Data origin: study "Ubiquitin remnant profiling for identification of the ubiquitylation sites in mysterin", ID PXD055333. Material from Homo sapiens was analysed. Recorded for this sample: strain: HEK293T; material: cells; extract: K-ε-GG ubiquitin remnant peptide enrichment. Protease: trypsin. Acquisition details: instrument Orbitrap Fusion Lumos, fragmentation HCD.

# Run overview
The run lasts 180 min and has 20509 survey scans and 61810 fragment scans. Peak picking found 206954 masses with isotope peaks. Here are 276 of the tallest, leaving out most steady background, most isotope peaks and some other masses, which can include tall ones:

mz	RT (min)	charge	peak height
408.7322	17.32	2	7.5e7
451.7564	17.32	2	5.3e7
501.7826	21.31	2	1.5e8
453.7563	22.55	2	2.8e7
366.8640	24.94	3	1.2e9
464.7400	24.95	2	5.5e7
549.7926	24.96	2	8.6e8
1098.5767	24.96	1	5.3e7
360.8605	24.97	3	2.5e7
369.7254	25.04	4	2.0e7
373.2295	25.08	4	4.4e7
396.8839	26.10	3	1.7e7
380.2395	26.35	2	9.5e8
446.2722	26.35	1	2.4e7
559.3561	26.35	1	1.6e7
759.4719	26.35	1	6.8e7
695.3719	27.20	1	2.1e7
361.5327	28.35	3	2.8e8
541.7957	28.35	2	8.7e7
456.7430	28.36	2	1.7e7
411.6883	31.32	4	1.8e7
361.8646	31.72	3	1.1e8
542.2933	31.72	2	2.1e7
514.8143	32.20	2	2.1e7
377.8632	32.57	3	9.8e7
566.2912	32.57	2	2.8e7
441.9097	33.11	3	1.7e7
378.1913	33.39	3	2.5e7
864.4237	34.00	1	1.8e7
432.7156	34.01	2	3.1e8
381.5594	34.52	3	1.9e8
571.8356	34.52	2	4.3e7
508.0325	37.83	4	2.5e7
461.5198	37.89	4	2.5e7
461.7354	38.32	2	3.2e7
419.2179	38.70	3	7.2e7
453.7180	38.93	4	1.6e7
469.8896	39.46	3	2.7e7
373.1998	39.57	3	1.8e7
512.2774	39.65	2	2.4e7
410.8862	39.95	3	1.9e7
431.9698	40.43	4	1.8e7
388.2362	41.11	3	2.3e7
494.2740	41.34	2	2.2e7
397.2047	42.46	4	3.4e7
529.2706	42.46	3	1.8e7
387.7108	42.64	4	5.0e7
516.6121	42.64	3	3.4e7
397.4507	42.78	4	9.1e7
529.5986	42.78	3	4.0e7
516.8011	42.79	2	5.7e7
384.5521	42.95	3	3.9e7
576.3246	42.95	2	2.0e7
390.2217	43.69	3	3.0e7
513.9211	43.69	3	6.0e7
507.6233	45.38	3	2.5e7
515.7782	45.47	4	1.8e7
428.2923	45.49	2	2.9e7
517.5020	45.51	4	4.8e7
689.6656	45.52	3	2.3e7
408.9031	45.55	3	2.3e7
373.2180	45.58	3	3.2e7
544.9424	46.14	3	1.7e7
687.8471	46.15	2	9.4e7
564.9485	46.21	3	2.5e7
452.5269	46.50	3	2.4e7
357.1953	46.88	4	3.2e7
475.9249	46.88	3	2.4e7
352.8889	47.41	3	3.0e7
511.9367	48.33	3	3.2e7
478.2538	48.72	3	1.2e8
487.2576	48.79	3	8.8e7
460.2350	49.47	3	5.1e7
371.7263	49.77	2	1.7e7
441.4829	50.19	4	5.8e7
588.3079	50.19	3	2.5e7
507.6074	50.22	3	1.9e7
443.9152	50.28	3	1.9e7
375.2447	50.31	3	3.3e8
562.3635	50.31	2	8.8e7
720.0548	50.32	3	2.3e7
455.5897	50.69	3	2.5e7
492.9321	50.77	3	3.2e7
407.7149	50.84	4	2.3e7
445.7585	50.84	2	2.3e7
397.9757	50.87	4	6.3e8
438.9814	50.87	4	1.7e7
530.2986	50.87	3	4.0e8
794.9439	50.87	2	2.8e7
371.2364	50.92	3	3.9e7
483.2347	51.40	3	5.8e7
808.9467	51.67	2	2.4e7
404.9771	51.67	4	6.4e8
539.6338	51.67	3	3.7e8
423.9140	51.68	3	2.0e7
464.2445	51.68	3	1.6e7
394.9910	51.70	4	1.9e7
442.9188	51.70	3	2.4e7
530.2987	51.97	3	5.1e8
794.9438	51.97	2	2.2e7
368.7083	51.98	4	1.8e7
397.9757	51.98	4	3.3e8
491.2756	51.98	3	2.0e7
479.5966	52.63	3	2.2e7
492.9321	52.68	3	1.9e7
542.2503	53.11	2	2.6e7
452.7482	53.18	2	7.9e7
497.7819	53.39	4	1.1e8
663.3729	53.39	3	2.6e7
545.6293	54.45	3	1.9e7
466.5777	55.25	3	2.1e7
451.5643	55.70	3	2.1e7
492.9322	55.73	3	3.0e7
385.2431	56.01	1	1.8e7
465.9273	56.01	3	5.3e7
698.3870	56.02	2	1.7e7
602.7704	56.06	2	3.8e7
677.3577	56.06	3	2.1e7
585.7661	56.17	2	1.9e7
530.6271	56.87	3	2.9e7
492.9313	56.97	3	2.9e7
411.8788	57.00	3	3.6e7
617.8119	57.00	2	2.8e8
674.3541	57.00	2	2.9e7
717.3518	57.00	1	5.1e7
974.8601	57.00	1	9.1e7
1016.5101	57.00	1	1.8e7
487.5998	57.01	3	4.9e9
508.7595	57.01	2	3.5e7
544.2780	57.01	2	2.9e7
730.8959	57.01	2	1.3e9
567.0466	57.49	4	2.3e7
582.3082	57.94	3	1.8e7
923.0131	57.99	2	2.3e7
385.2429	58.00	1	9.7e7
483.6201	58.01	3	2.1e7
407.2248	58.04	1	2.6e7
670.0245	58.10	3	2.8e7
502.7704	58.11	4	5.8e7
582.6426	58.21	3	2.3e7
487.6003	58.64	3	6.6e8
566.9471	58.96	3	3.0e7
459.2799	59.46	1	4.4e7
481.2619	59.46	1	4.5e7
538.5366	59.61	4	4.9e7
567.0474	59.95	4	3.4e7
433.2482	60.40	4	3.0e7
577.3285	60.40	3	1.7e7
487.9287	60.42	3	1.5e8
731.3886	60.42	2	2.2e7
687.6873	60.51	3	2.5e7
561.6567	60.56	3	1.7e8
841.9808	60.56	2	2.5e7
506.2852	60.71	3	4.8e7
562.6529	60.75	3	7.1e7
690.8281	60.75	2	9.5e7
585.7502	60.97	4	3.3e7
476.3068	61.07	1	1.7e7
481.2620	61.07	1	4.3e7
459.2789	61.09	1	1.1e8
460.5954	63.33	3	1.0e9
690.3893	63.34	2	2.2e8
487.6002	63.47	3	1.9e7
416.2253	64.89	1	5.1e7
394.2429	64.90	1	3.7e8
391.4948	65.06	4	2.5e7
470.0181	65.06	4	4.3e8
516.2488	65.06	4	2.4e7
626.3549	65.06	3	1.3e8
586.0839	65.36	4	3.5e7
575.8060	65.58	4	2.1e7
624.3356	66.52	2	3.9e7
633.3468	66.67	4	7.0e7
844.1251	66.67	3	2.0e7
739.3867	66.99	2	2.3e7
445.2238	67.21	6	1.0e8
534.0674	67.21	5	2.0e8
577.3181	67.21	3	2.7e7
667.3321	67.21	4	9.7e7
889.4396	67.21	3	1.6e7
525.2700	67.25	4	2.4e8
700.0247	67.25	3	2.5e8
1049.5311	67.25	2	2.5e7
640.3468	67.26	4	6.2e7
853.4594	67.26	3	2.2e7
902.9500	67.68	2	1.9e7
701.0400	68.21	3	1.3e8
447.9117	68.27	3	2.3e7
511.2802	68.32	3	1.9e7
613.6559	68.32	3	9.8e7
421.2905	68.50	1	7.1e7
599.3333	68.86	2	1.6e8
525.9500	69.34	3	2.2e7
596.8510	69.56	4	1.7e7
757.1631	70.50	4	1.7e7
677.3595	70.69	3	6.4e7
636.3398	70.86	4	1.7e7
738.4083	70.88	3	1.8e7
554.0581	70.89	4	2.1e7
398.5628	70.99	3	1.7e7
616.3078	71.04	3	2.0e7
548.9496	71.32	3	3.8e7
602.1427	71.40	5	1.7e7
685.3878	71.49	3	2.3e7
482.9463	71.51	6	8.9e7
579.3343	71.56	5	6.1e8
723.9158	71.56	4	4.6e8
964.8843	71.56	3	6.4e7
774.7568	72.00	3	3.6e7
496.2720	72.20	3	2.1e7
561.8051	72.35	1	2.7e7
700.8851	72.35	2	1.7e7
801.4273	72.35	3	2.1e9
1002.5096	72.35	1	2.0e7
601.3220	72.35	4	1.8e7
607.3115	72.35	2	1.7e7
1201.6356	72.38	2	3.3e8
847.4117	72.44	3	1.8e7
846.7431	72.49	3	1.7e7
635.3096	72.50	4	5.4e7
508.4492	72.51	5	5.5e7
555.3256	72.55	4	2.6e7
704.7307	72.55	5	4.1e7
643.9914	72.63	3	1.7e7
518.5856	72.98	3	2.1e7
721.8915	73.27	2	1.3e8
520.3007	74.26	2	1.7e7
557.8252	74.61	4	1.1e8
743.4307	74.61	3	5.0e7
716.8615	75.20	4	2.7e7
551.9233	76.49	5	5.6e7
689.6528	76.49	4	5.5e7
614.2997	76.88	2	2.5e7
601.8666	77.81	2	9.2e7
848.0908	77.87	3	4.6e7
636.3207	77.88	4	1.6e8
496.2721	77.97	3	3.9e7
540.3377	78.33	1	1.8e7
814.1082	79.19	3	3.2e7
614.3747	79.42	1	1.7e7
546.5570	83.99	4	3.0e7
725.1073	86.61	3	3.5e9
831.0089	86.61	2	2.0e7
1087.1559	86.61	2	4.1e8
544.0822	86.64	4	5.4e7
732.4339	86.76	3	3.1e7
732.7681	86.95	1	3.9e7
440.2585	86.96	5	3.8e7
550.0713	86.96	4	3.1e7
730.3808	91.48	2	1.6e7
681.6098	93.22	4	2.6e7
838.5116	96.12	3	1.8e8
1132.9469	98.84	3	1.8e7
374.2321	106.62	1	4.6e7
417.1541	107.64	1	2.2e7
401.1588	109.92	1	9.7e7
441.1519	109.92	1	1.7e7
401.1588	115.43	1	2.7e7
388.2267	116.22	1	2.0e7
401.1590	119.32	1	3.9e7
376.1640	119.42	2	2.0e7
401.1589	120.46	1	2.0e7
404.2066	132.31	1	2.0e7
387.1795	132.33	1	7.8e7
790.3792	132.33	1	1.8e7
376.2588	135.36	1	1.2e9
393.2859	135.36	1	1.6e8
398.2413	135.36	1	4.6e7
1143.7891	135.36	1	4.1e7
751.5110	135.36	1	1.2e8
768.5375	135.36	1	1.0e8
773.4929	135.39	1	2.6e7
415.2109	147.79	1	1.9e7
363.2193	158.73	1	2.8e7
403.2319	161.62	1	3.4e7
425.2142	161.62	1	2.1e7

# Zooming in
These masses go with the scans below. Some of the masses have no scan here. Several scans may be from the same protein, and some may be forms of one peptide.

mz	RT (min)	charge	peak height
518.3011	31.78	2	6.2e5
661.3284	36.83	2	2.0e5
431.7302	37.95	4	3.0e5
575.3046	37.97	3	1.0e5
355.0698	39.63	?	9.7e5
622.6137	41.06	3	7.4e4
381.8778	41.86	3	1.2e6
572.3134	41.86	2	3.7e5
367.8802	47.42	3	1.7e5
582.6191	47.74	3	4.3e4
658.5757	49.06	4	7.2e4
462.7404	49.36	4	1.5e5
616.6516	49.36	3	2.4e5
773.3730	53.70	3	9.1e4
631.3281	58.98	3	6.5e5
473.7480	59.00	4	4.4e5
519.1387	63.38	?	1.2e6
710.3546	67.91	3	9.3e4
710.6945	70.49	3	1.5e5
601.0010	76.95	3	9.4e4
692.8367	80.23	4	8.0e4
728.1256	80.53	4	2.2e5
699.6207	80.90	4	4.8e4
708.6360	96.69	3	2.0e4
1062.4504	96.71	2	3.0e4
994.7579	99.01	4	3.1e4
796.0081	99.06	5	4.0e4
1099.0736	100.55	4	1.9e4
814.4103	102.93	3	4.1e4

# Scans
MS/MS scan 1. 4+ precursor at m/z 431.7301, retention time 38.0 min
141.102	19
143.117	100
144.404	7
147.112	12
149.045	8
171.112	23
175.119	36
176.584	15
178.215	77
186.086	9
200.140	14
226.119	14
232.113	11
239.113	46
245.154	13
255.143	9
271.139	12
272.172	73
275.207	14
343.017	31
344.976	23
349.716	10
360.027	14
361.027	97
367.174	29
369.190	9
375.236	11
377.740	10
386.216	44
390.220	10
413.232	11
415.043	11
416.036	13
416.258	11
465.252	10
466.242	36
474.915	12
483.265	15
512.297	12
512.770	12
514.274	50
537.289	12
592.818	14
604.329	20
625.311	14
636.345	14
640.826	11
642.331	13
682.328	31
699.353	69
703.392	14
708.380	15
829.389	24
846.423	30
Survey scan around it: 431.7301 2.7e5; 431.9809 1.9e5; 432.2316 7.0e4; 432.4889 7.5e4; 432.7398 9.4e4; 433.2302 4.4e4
Shortlist:
- AVTHQVK(+114.04)FGQQNPR	0.99
From: Zinc finger CCCH domain-containing protein 15 (ZC3H15, Q8WU90)
Fragment annotation:
143.117: a2
171.112: b2
175.119: y1
186.086: internal GQ
239.113: internal TH
255.143: y2-NH3
272.172: y2
367.174: internal THQ
369.190: y3-NH3
386.216: y3
466.242: internal VTHQ
514.274: y4
636.345: b6
642.331: y5
682.328: y6-NH3
699.353: y6
829.389: y7-NH3
846.423: y7

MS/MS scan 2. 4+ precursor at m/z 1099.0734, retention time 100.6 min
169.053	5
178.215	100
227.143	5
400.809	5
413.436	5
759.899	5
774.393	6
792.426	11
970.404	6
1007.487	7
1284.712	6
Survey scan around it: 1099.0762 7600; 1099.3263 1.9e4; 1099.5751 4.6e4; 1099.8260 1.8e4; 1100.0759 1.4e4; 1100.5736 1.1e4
Shortlist:
- TK(+114.04)STFLPPLPTSVQNLAHPPEVVLTDFQTLDGSQYNPVK	0.60
- none of these	0.40
From: Bifunctional coenzyme A synthase (COASY, Q13057), if the peptide is right
Fragment annotation:
792.426: b6
1007.487: y9
1284.712: b23++

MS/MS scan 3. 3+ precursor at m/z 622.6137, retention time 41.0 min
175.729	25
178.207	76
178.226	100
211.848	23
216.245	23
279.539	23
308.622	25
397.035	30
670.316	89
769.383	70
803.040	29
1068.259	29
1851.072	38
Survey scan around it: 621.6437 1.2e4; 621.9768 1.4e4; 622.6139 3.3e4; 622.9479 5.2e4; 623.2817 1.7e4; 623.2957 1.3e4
Shortlist:
- HTENEEDK(+114.04)VSSSSFR	0.60
- none of these	0.40
From: Bifunctional coenzyme A synthase (COASY, Q13057), if the peptide is right
Fragment annotation:
670.316: y6
769.383: y7

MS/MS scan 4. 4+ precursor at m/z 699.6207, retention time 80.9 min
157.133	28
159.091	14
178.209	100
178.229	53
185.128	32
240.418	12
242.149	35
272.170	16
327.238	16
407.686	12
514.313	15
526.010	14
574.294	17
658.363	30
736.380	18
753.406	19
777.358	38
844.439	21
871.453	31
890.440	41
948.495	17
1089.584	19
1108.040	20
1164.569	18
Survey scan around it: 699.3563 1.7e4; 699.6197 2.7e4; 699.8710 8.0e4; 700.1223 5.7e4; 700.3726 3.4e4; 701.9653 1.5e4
Shortlist:
- LAGIINFQRPK(+114.04)DPNNLLNDWSQK	0.60
- none of these	0.40
From: 26S proteasome non-ATPase regulatory subunit 12 (PSMD12, O00232), if the peptide is right
Fragment annotation:
157.133: a2
159.091: imm(W)
185.128: b2
242.149: b3
777.358: y6
890.440: y7
1164.569: y18++

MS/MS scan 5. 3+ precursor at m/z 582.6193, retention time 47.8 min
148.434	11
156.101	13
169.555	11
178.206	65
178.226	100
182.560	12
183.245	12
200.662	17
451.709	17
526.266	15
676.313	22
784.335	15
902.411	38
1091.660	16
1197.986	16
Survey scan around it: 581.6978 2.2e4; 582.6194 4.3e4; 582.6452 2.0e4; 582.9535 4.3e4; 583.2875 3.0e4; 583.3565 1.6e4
Shortlist:
- VQK(+114.04)LC(+57.02)TPENINC(+57.02)R	0.60
- none of these	0.40
From: Poly [ADP-ribose] polymerase tankyrase-1 (TNKS, O95271), if the peptide is right
Fragment annotation:
451.709: y7++
676.313: y5
902.411: y7

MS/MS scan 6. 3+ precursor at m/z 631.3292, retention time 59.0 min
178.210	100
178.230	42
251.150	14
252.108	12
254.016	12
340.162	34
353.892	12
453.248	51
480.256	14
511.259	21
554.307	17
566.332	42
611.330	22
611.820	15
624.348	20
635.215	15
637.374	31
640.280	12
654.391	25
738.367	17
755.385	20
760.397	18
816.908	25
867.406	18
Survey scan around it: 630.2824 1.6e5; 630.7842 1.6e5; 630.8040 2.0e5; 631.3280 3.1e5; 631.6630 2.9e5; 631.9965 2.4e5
Shortlist:
- TTHLIAK(+114.04)EEMIHNLQ	0.99
From: 26S proteasome non-ATPase regulatory subunit 12 (PSMD12, O00232)
Fragment annotation:
251.150: internal HL
252.108: internal HN
340.162: b3
453.248: b4
511.259: y4
566.332: b5
624.348: y5
637.374: b6
738.367: y6-NH3
755.385: y6
816.908: b13++
867.406: y7-NH3

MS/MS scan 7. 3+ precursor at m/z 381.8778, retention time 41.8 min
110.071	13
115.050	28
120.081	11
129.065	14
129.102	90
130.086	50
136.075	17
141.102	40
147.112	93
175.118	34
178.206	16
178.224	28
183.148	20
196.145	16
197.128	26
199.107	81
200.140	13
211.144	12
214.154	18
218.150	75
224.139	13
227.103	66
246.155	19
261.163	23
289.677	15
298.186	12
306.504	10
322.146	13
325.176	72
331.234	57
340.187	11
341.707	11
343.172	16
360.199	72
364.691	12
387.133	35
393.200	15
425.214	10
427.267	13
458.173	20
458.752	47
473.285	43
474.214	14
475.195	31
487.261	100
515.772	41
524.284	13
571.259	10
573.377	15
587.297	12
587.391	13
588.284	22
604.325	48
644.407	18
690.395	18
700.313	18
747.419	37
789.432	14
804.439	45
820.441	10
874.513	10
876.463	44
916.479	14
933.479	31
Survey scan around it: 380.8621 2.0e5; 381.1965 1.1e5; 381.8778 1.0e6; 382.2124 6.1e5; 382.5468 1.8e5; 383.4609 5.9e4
Shortlist:
- LPEC(+57.02)AK(+114.04)LAK	0.99
From: 26S proteasome non-ATPase regulatory subunit 12 (PSMD12, O00232)
Fragment annotation:
129.102: y1-H2O
130.086: y1-NH3
147.112: y1
183.148: a2
200.140: y2-H2O
211.144: b2
218.150: y2
331.234: y3
340.187: b3
387.133: internal PEC(+57.02)
427.267: internal AK(+114.04)L
458.173: internal PEC(+57.02)A
474.214: internal C(+57.02)AK(+114.04)
515.772: y8++
571.259: b5
573.377: y4
587.297: internal C(+57.02)AK(+114.04)L
644.407: y5
700.313: internal PEC(+57.02)AK(+114.04)
804.439: y6
933.479: y7

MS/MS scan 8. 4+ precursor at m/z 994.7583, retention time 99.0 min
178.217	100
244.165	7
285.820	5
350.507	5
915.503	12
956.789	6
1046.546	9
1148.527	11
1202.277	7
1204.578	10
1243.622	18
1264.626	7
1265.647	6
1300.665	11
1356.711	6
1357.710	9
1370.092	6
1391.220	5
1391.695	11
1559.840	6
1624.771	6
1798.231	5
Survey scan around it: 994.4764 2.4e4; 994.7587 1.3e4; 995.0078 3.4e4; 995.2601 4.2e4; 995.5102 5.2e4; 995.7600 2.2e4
Shortlist:
- EIIQDVTLHDLDVANARPQGGQDILSMMGQLMK(+114.04)PK	0.60
- none of these	0.40
From: RuvB-like 1 (RUVBL1, Q9Y265), if the peptide is right
Fragment annotation:
244.165: y2
915.503: y7
1046.546: y8
1243.622: b23++
1264.626: y10
1356.711: b25++
1391.220: b26-H2O++
1391.695: b26-NH3++

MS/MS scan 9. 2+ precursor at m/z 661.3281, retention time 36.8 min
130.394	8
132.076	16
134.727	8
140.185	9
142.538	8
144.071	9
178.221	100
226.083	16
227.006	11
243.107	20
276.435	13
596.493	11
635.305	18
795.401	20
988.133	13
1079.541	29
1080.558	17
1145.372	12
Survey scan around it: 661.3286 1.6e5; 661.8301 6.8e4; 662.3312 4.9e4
Shortlist:
- NQGNLYDK(+114.04)AGK	0.50
- NQGNLYDKAGK(+114.04)	0.10
- none of these	0.40
Too few site-determining ions to place the modification firmly.
From: Dolichyl-diphosphooligosaccharide--protein glycosyltransferase subunit STT3B (STT3B, Q8TCJ2), if the peptide is right
Fragment annotation under the best match:
226.083: b2-NH3
243.107: b2
795.401: y6
1079.541: y9

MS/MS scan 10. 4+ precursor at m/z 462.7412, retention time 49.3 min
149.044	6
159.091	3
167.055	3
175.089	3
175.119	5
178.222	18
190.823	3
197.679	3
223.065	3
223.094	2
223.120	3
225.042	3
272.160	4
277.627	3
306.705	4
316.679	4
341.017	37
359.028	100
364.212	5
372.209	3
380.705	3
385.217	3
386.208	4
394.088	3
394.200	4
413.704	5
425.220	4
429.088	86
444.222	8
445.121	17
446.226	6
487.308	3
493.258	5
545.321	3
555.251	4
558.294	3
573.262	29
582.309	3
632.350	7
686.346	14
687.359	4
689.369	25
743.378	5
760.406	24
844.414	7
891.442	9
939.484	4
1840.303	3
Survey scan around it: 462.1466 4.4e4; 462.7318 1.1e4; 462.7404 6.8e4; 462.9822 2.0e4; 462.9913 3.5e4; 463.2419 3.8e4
Shortlist:
- TRGEELTGLMAGSQK(+114.04)R	0.99
From: Synaptosomal-associated protein 47 (SNAP47, Q5SQN1)
Fragment annotation:
175.119: y1
272.160: internal LTG
316.679: y4++
380.705: y6++
394.200: b7++
413.704: b8-H2O++
444.222: b4
446.226: y7++
545.321: y3
555.251: b5-H2O
573.262: b5
632.350: y4
686.346: b6
689.369: y5
743.378: y6-NH3
760.406: y6
844.414: b8
891.442: y7
939.484: b9-H2O

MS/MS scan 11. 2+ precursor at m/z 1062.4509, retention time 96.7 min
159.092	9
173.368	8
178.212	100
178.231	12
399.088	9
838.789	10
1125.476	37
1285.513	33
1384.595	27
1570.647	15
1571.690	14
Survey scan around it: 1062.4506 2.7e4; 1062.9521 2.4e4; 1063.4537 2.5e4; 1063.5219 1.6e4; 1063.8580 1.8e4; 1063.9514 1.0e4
Shortlist:
- YGWFWVC(+57.02)PGGGDIC(+57.02)MYR	0.90
From: Zinc finger CCCH domain-containing protein 15 (ZC3H15, Q8WU90)
Fragment annotation:
159.092: imm(W)
1125.476: y10
1285.513: y11
1384.595: y12
1570.647: y13

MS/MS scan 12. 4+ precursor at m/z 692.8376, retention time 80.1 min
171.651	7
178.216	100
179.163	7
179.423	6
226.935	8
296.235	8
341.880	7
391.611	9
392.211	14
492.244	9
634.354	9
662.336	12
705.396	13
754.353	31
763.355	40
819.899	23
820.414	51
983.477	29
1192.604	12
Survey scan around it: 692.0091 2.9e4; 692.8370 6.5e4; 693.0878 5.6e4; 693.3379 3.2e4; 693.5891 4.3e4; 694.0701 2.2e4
Shortlist:
- DSIEKEHVEEISELFYDAK(+114.04)SSAK	0.90
From: RuvB-like 1 (RUVBL1, Q9Y265)
Fragment annotation:
392.211: y4
492.244: y8++
634.354: y5
705.396: y6
754.353: b13-H2O++
763.355: b13++
819.899: b14++
820.414: y7
983.477: y8

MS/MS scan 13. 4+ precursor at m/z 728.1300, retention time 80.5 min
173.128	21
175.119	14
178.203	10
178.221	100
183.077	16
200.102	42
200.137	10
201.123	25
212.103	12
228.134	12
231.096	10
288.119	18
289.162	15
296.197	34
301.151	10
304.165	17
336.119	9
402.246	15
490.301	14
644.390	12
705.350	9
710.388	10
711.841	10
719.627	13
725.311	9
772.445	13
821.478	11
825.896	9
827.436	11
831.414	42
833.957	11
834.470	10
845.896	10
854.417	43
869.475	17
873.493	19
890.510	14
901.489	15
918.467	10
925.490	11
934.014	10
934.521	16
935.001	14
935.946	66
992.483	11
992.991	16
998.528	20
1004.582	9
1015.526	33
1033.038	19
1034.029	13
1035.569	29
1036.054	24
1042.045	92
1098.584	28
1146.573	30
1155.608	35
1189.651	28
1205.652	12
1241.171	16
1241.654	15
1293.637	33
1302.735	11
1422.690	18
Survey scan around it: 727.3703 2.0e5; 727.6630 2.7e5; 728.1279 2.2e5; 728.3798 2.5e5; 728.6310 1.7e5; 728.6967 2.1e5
Shortlist:
- AQTEGINISEEALNHLGEIGTK(+114.04)TTLR	0.99
From: RuvB-like 1 (RUVBL1, Q9Y265)
Fragment annotation:
175.119: y1
183.077: b2-NH3
200.102: b2
288.119: internal TEG
301.151: b3
490.301: y4
827.436: b8
833.957: y14++
869.475: y15++
873.493: y7-NH3
890.510: y7
925.490: y16-NH3++
934.014: y16++
934.521: y16++ isotope
998.528: y17++
1033.038: y18-H2O++
1042.045: y18++
1098.584: y19++
1155.608: y20++
1189.651: y10
1302.735: y11

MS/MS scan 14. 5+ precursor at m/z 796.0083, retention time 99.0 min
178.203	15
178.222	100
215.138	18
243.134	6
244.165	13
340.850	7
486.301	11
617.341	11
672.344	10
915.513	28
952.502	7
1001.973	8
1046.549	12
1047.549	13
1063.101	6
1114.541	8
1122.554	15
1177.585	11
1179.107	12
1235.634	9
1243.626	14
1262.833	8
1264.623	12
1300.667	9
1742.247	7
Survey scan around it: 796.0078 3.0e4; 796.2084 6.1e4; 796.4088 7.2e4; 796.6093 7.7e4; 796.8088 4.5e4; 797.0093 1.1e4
Shortlist:
- EIIQDVTLHDLDVANARPQGGQDILSMMGQLMK(+114.04)PK	0.90
From: RuvB-like 1 (RUVBL1, Q9Y265)
Fragment annotation:
215.138: a2
243.134: b2
244.165: y2
486.301: y3
617.341: y4
915.513: y7
952.502: b17++
1046.549: y8
1047.549: y8 isotope
1177.585: y9
1243.626: b23++
1264.623: y10

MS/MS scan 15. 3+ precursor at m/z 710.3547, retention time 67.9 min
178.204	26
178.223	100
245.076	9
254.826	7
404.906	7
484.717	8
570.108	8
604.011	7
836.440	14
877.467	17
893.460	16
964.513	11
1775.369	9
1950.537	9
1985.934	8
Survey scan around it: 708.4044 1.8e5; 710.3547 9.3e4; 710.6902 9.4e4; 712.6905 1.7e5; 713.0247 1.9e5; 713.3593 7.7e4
Shortlist:
- EDVDDIK(+114.04)VHSPYEISIR	0.90
From: Synaptosomal-associated protein 47 (SNAP47, Q5SQN1)
Fragment annotation:
245.076: b2
877.467: y7
893.460: y14++
964.513: y8

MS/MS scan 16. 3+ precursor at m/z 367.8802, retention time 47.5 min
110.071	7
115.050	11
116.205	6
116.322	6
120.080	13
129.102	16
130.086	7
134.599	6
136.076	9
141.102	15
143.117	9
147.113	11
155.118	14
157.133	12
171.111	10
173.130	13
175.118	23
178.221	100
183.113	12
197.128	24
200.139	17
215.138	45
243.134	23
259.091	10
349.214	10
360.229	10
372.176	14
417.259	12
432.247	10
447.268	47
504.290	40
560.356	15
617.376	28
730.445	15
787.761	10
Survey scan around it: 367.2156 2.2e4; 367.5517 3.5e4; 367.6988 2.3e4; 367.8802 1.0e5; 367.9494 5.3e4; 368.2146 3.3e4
Shortlist:
- LEELLSK(+114.04)R	0.99
From: Intraflagellar transport protein 56 (IFT56, A0AVF1)
Fragment annotation:
175.118: y1
215.138: a2
243.134: b2
372.176: b3
417.259: y2
504.290: y3
617.376: y4
730.445: y5

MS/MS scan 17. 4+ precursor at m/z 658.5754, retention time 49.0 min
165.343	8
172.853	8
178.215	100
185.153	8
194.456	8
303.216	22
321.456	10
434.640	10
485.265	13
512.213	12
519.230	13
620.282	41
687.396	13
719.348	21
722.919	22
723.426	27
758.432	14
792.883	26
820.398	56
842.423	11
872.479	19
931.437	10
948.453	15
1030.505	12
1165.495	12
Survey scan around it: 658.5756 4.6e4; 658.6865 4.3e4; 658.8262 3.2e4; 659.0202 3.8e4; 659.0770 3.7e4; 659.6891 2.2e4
Shortlist:
- AK(+114.04)NSSDAK(+114.04)LEPTNVQTVTC(+57.02)SPR	0.30
- none of these	0.70
From: Cell division control protein 6 homolog (CDC6, Q99741), if the peptide is right
Fragment annotation:
519.230: y4
620.282: y5
719.348: y6
792.883: b13++
820.398: y7
842.423: b14++
931.437: y8-NH3
948.453: y8
1030.505: b8

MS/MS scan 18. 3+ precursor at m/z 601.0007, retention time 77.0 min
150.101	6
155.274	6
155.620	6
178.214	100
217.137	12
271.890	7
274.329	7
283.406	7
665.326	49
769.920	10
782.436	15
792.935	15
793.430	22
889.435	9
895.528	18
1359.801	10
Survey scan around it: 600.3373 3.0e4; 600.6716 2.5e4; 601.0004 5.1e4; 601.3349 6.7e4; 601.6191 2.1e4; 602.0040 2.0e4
Shortlist:
- SK(+114.04)LLPELLQPYTER	0.60
- none of these	0.40
From: Bifunctional coenzyme A synthase (COASY, Q13057), if the peptide is right
Fragment annotation:
665.326: y5
782.436: b6
889.435: y7-NH3
895.528: b7

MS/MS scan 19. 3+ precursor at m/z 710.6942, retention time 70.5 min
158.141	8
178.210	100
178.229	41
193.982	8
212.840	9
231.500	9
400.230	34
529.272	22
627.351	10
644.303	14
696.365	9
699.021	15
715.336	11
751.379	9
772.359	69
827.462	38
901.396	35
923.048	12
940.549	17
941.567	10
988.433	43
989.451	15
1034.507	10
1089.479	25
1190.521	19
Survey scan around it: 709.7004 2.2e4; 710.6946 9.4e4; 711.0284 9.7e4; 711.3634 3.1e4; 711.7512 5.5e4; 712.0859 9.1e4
Shortlist:
- K(+114.04)DGLVSLLTTSEGADEPQR	0.99
From: Galactokinase (GALK1, P51570)
Fragment annotation:
400.230: y3
529.272: y4
627.351: b5
644.303: y5
696.365: b6-H2O
715.336: y6
772.359: y7
827.462: b7
901.396: y8
940.549: b8
988.433: y9
1089.479: y10
1190.521: y11

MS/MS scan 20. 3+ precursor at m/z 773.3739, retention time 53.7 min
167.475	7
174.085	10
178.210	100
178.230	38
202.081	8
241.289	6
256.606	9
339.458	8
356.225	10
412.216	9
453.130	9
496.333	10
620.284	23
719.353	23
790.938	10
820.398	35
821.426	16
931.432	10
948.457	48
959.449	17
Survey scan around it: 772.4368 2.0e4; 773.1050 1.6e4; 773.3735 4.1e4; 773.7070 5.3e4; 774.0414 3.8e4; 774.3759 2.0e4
Shortlist:
- NSSDAK(+114.04)LEPTNVQTVTC(+57.02)SPR	0.90
From: Cell division control protein 6 homolog (CDC6, Q99741)
Fragment annotation:
174.085: a2
202.081: b2
620.284: y5
719.353: y6
820.398: y7
931.432: y8-NH3
948.457: y8
959.449: b8

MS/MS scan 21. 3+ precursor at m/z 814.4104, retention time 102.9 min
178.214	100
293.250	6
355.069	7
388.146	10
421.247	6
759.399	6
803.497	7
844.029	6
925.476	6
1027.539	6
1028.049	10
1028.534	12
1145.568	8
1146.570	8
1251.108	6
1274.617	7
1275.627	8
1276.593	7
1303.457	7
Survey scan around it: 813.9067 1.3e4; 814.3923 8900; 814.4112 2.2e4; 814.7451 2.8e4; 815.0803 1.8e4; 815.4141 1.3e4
Shortlist:
- DGNTPLDLVK(+114.04)EGDTDIQDLLR	0.60
- none of these	0.40
From: Poly [ADP-ribose] polymerase tankyrase-1 (TNKS, O95271), if the peptide is right
Fragment annotation:
388.146: b4
925.476: b9
1027.539: y17++
1028.049: y17++ isotope
1145.568: y10
1146.570: y10 isotope
1274.617: y11
1275.627: y11 isotope

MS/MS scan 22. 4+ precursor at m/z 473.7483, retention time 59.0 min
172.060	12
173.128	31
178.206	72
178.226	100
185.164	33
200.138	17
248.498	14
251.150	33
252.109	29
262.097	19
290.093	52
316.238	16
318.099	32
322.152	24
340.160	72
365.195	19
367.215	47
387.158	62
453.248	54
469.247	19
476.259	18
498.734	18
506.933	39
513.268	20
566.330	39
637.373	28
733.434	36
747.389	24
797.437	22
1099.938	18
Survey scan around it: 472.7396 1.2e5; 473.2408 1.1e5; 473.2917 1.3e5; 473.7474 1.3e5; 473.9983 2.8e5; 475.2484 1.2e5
The same neutral mass as scan 6, in a different charge state and at about the same time. Recurring here: that scan's b3, b4, b5 and b6.
Shortlist:
- TTHLIAK(+114.04)EEMIHNLQ	0.90
From: 26S proteasome non-ATPase regulatory subunit 12 (PSMD12, O00232)
Fragment annotation:
322.152: b3-H2O
340.160: b3
365.195: internal IHN
453.248: b4
469.247: precursor-H2O++++
498.734: y8-NH3++
506.933: b12+++
566.330: b5
637.373: b6

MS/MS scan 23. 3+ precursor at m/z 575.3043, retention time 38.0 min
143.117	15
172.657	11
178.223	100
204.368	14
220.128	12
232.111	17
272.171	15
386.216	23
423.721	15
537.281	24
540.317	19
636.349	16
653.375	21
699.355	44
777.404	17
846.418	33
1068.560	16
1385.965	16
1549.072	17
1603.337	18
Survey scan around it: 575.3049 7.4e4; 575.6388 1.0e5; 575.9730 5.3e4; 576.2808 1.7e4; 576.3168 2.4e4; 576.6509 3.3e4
Same neutral mass as scan 1, in a different charge state and at about the same time. The peaks in common include scan 1's b6, y2, y3, y6 and y7.
Shortlist:
- AVTHQVK(+114.04)FGQQNPR	0.99
From: Zinc finger CCCH domain-containing protein 15 (ZC3H15, Q8WU90)
Fragment annotation:
143.117: a2
272.171: y2
386.216: y3
423.721: y7++
537.281: b5
636.349: b6
699.355: y6
777.404: y12++
846.418: y7

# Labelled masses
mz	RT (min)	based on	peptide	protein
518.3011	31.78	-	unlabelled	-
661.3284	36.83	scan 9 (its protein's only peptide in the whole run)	NQGNLYDK(+114.04)AGK (uncertain)	STT3B, if the peptide is right (rests on one peptide)
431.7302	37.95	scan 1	AVTHQVK(+114.04)FGQQNPR	ZC3H15
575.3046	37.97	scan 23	AVTHQVK(+114.04)FGQQNPR	ZC3H15
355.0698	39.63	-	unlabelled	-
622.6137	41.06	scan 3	HTENEEDK(+114.04)VSSSSFR (uncertain)	COASY, if the peptide is right
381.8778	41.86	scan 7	LPEC(+57.02)AK(+114.04)LAK	PSMD12
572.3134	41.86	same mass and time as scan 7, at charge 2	LPEC(+57.02)AK(+114.04)LAK	PSMD12
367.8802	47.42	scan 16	LEELLSK(+114.04)R	IFT56
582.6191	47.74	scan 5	VQK(+114.04)LC(+57.02)TPENINC(+57.02)R (uncertain)	TNKS, if the peptide is right
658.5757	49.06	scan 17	AK(+114.04)NSSDAK(+114.04)LEPTNVQTVTC(+57.02)SPR (only a guess)	CDC6, if the peptide is right
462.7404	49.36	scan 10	TRGEELTGLMAGSQK(+114.04)R	SNAP47
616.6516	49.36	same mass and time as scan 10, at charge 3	TRGEELTGLMAGSQK(+114.04)R	SNAP47
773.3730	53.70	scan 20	NSSDAK(+114.04)LEPTNVQTVTC(+57.02)SPR	CDC6
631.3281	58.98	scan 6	TTHLIAK(+114.04)EEMIHNLQ	PSMD12
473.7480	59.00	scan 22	TTHLIAK(+114.04)EEMIHNLQ	PSMD12
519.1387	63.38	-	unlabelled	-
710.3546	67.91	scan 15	EDVDDIK(+114.04)VHSPYEISIR	SNAP47
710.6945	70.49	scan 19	K(+114.04)DGLVSLLTTSEGADEPQR	GALK1
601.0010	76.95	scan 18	SK(+114.04)LLPELLQPYTER (uncertain)	COASY, if the peptide is right
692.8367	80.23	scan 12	DSIEKEHVEEISELFYDAK(+114.04)SSAK	RUVBL1
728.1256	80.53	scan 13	AQTEGINISEEALNHLGEIGTK(+114.04)TTLR	RUVBL1
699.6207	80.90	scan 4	LAGIINFQRPK(+114.04)DPNNLLNDWSQK (uncertain)	PSMD12, if the peptide is right
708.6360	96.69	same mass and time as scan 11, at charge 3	YGWFWVC(+57.02)PGGGDIC(+57.02)MYR	ZC3H15
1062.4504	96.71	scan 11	YGWFWVC(+57.02)PGGGDIC(+57.02)MYR	ZC3H15
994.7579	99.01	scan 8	EIIQDVTLHDLDVANARPQGGQDILSMMGQLMK(+114.04)PK (uncertain)	RUVBL1, if the peptide is right
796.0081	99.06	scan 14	EIIQDVTLHDLDVANARPQGGQDILSMMGQLMK(+114.04)PK	RUVBL1
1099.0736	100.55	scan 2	TK(+114.04)STFLPPLPTSVQNLAHPPEVVLTDFQTLDGSQYNPVK (uncertain)	COASY, if the peptide is right
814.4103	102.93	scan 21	DGNTPLDLVK(+114.04)EGDTDIQDLLR (uncertain)	TNKS, if the peptide is right

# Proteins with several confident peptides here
- Scans 1, 11 and 23: 2 peptides of Zinc finger CCCH domain-containing protein 15 (ZC3H15, Q8WU90). These scans cover residues 45-58 and 192-208 of its 426 residues.
- Scans 6, 7 and 22: 2 peptides of 26S proteasome non-ATPase regulatory subunit 12 (PSMD12, O00232). These scans cover residues 28-36 and 442-456 of its 456 residues. Scan 4 may belong here too.
- Scans 10 and 15: 2 peptides of Synaptosomal-associated protein 47 (SNAP47, Q5SQN1). These scans cover residues 162-177 and 298-314 of its 464 residues.
- Scans 12, 13 and 14: 3 peptides of RuvB-like 1 (RUVBL1, Q9Y265). These scans cover residues 233-267, 379-404 and 423-445 of its 456 residues. Scan 8 may belong here too.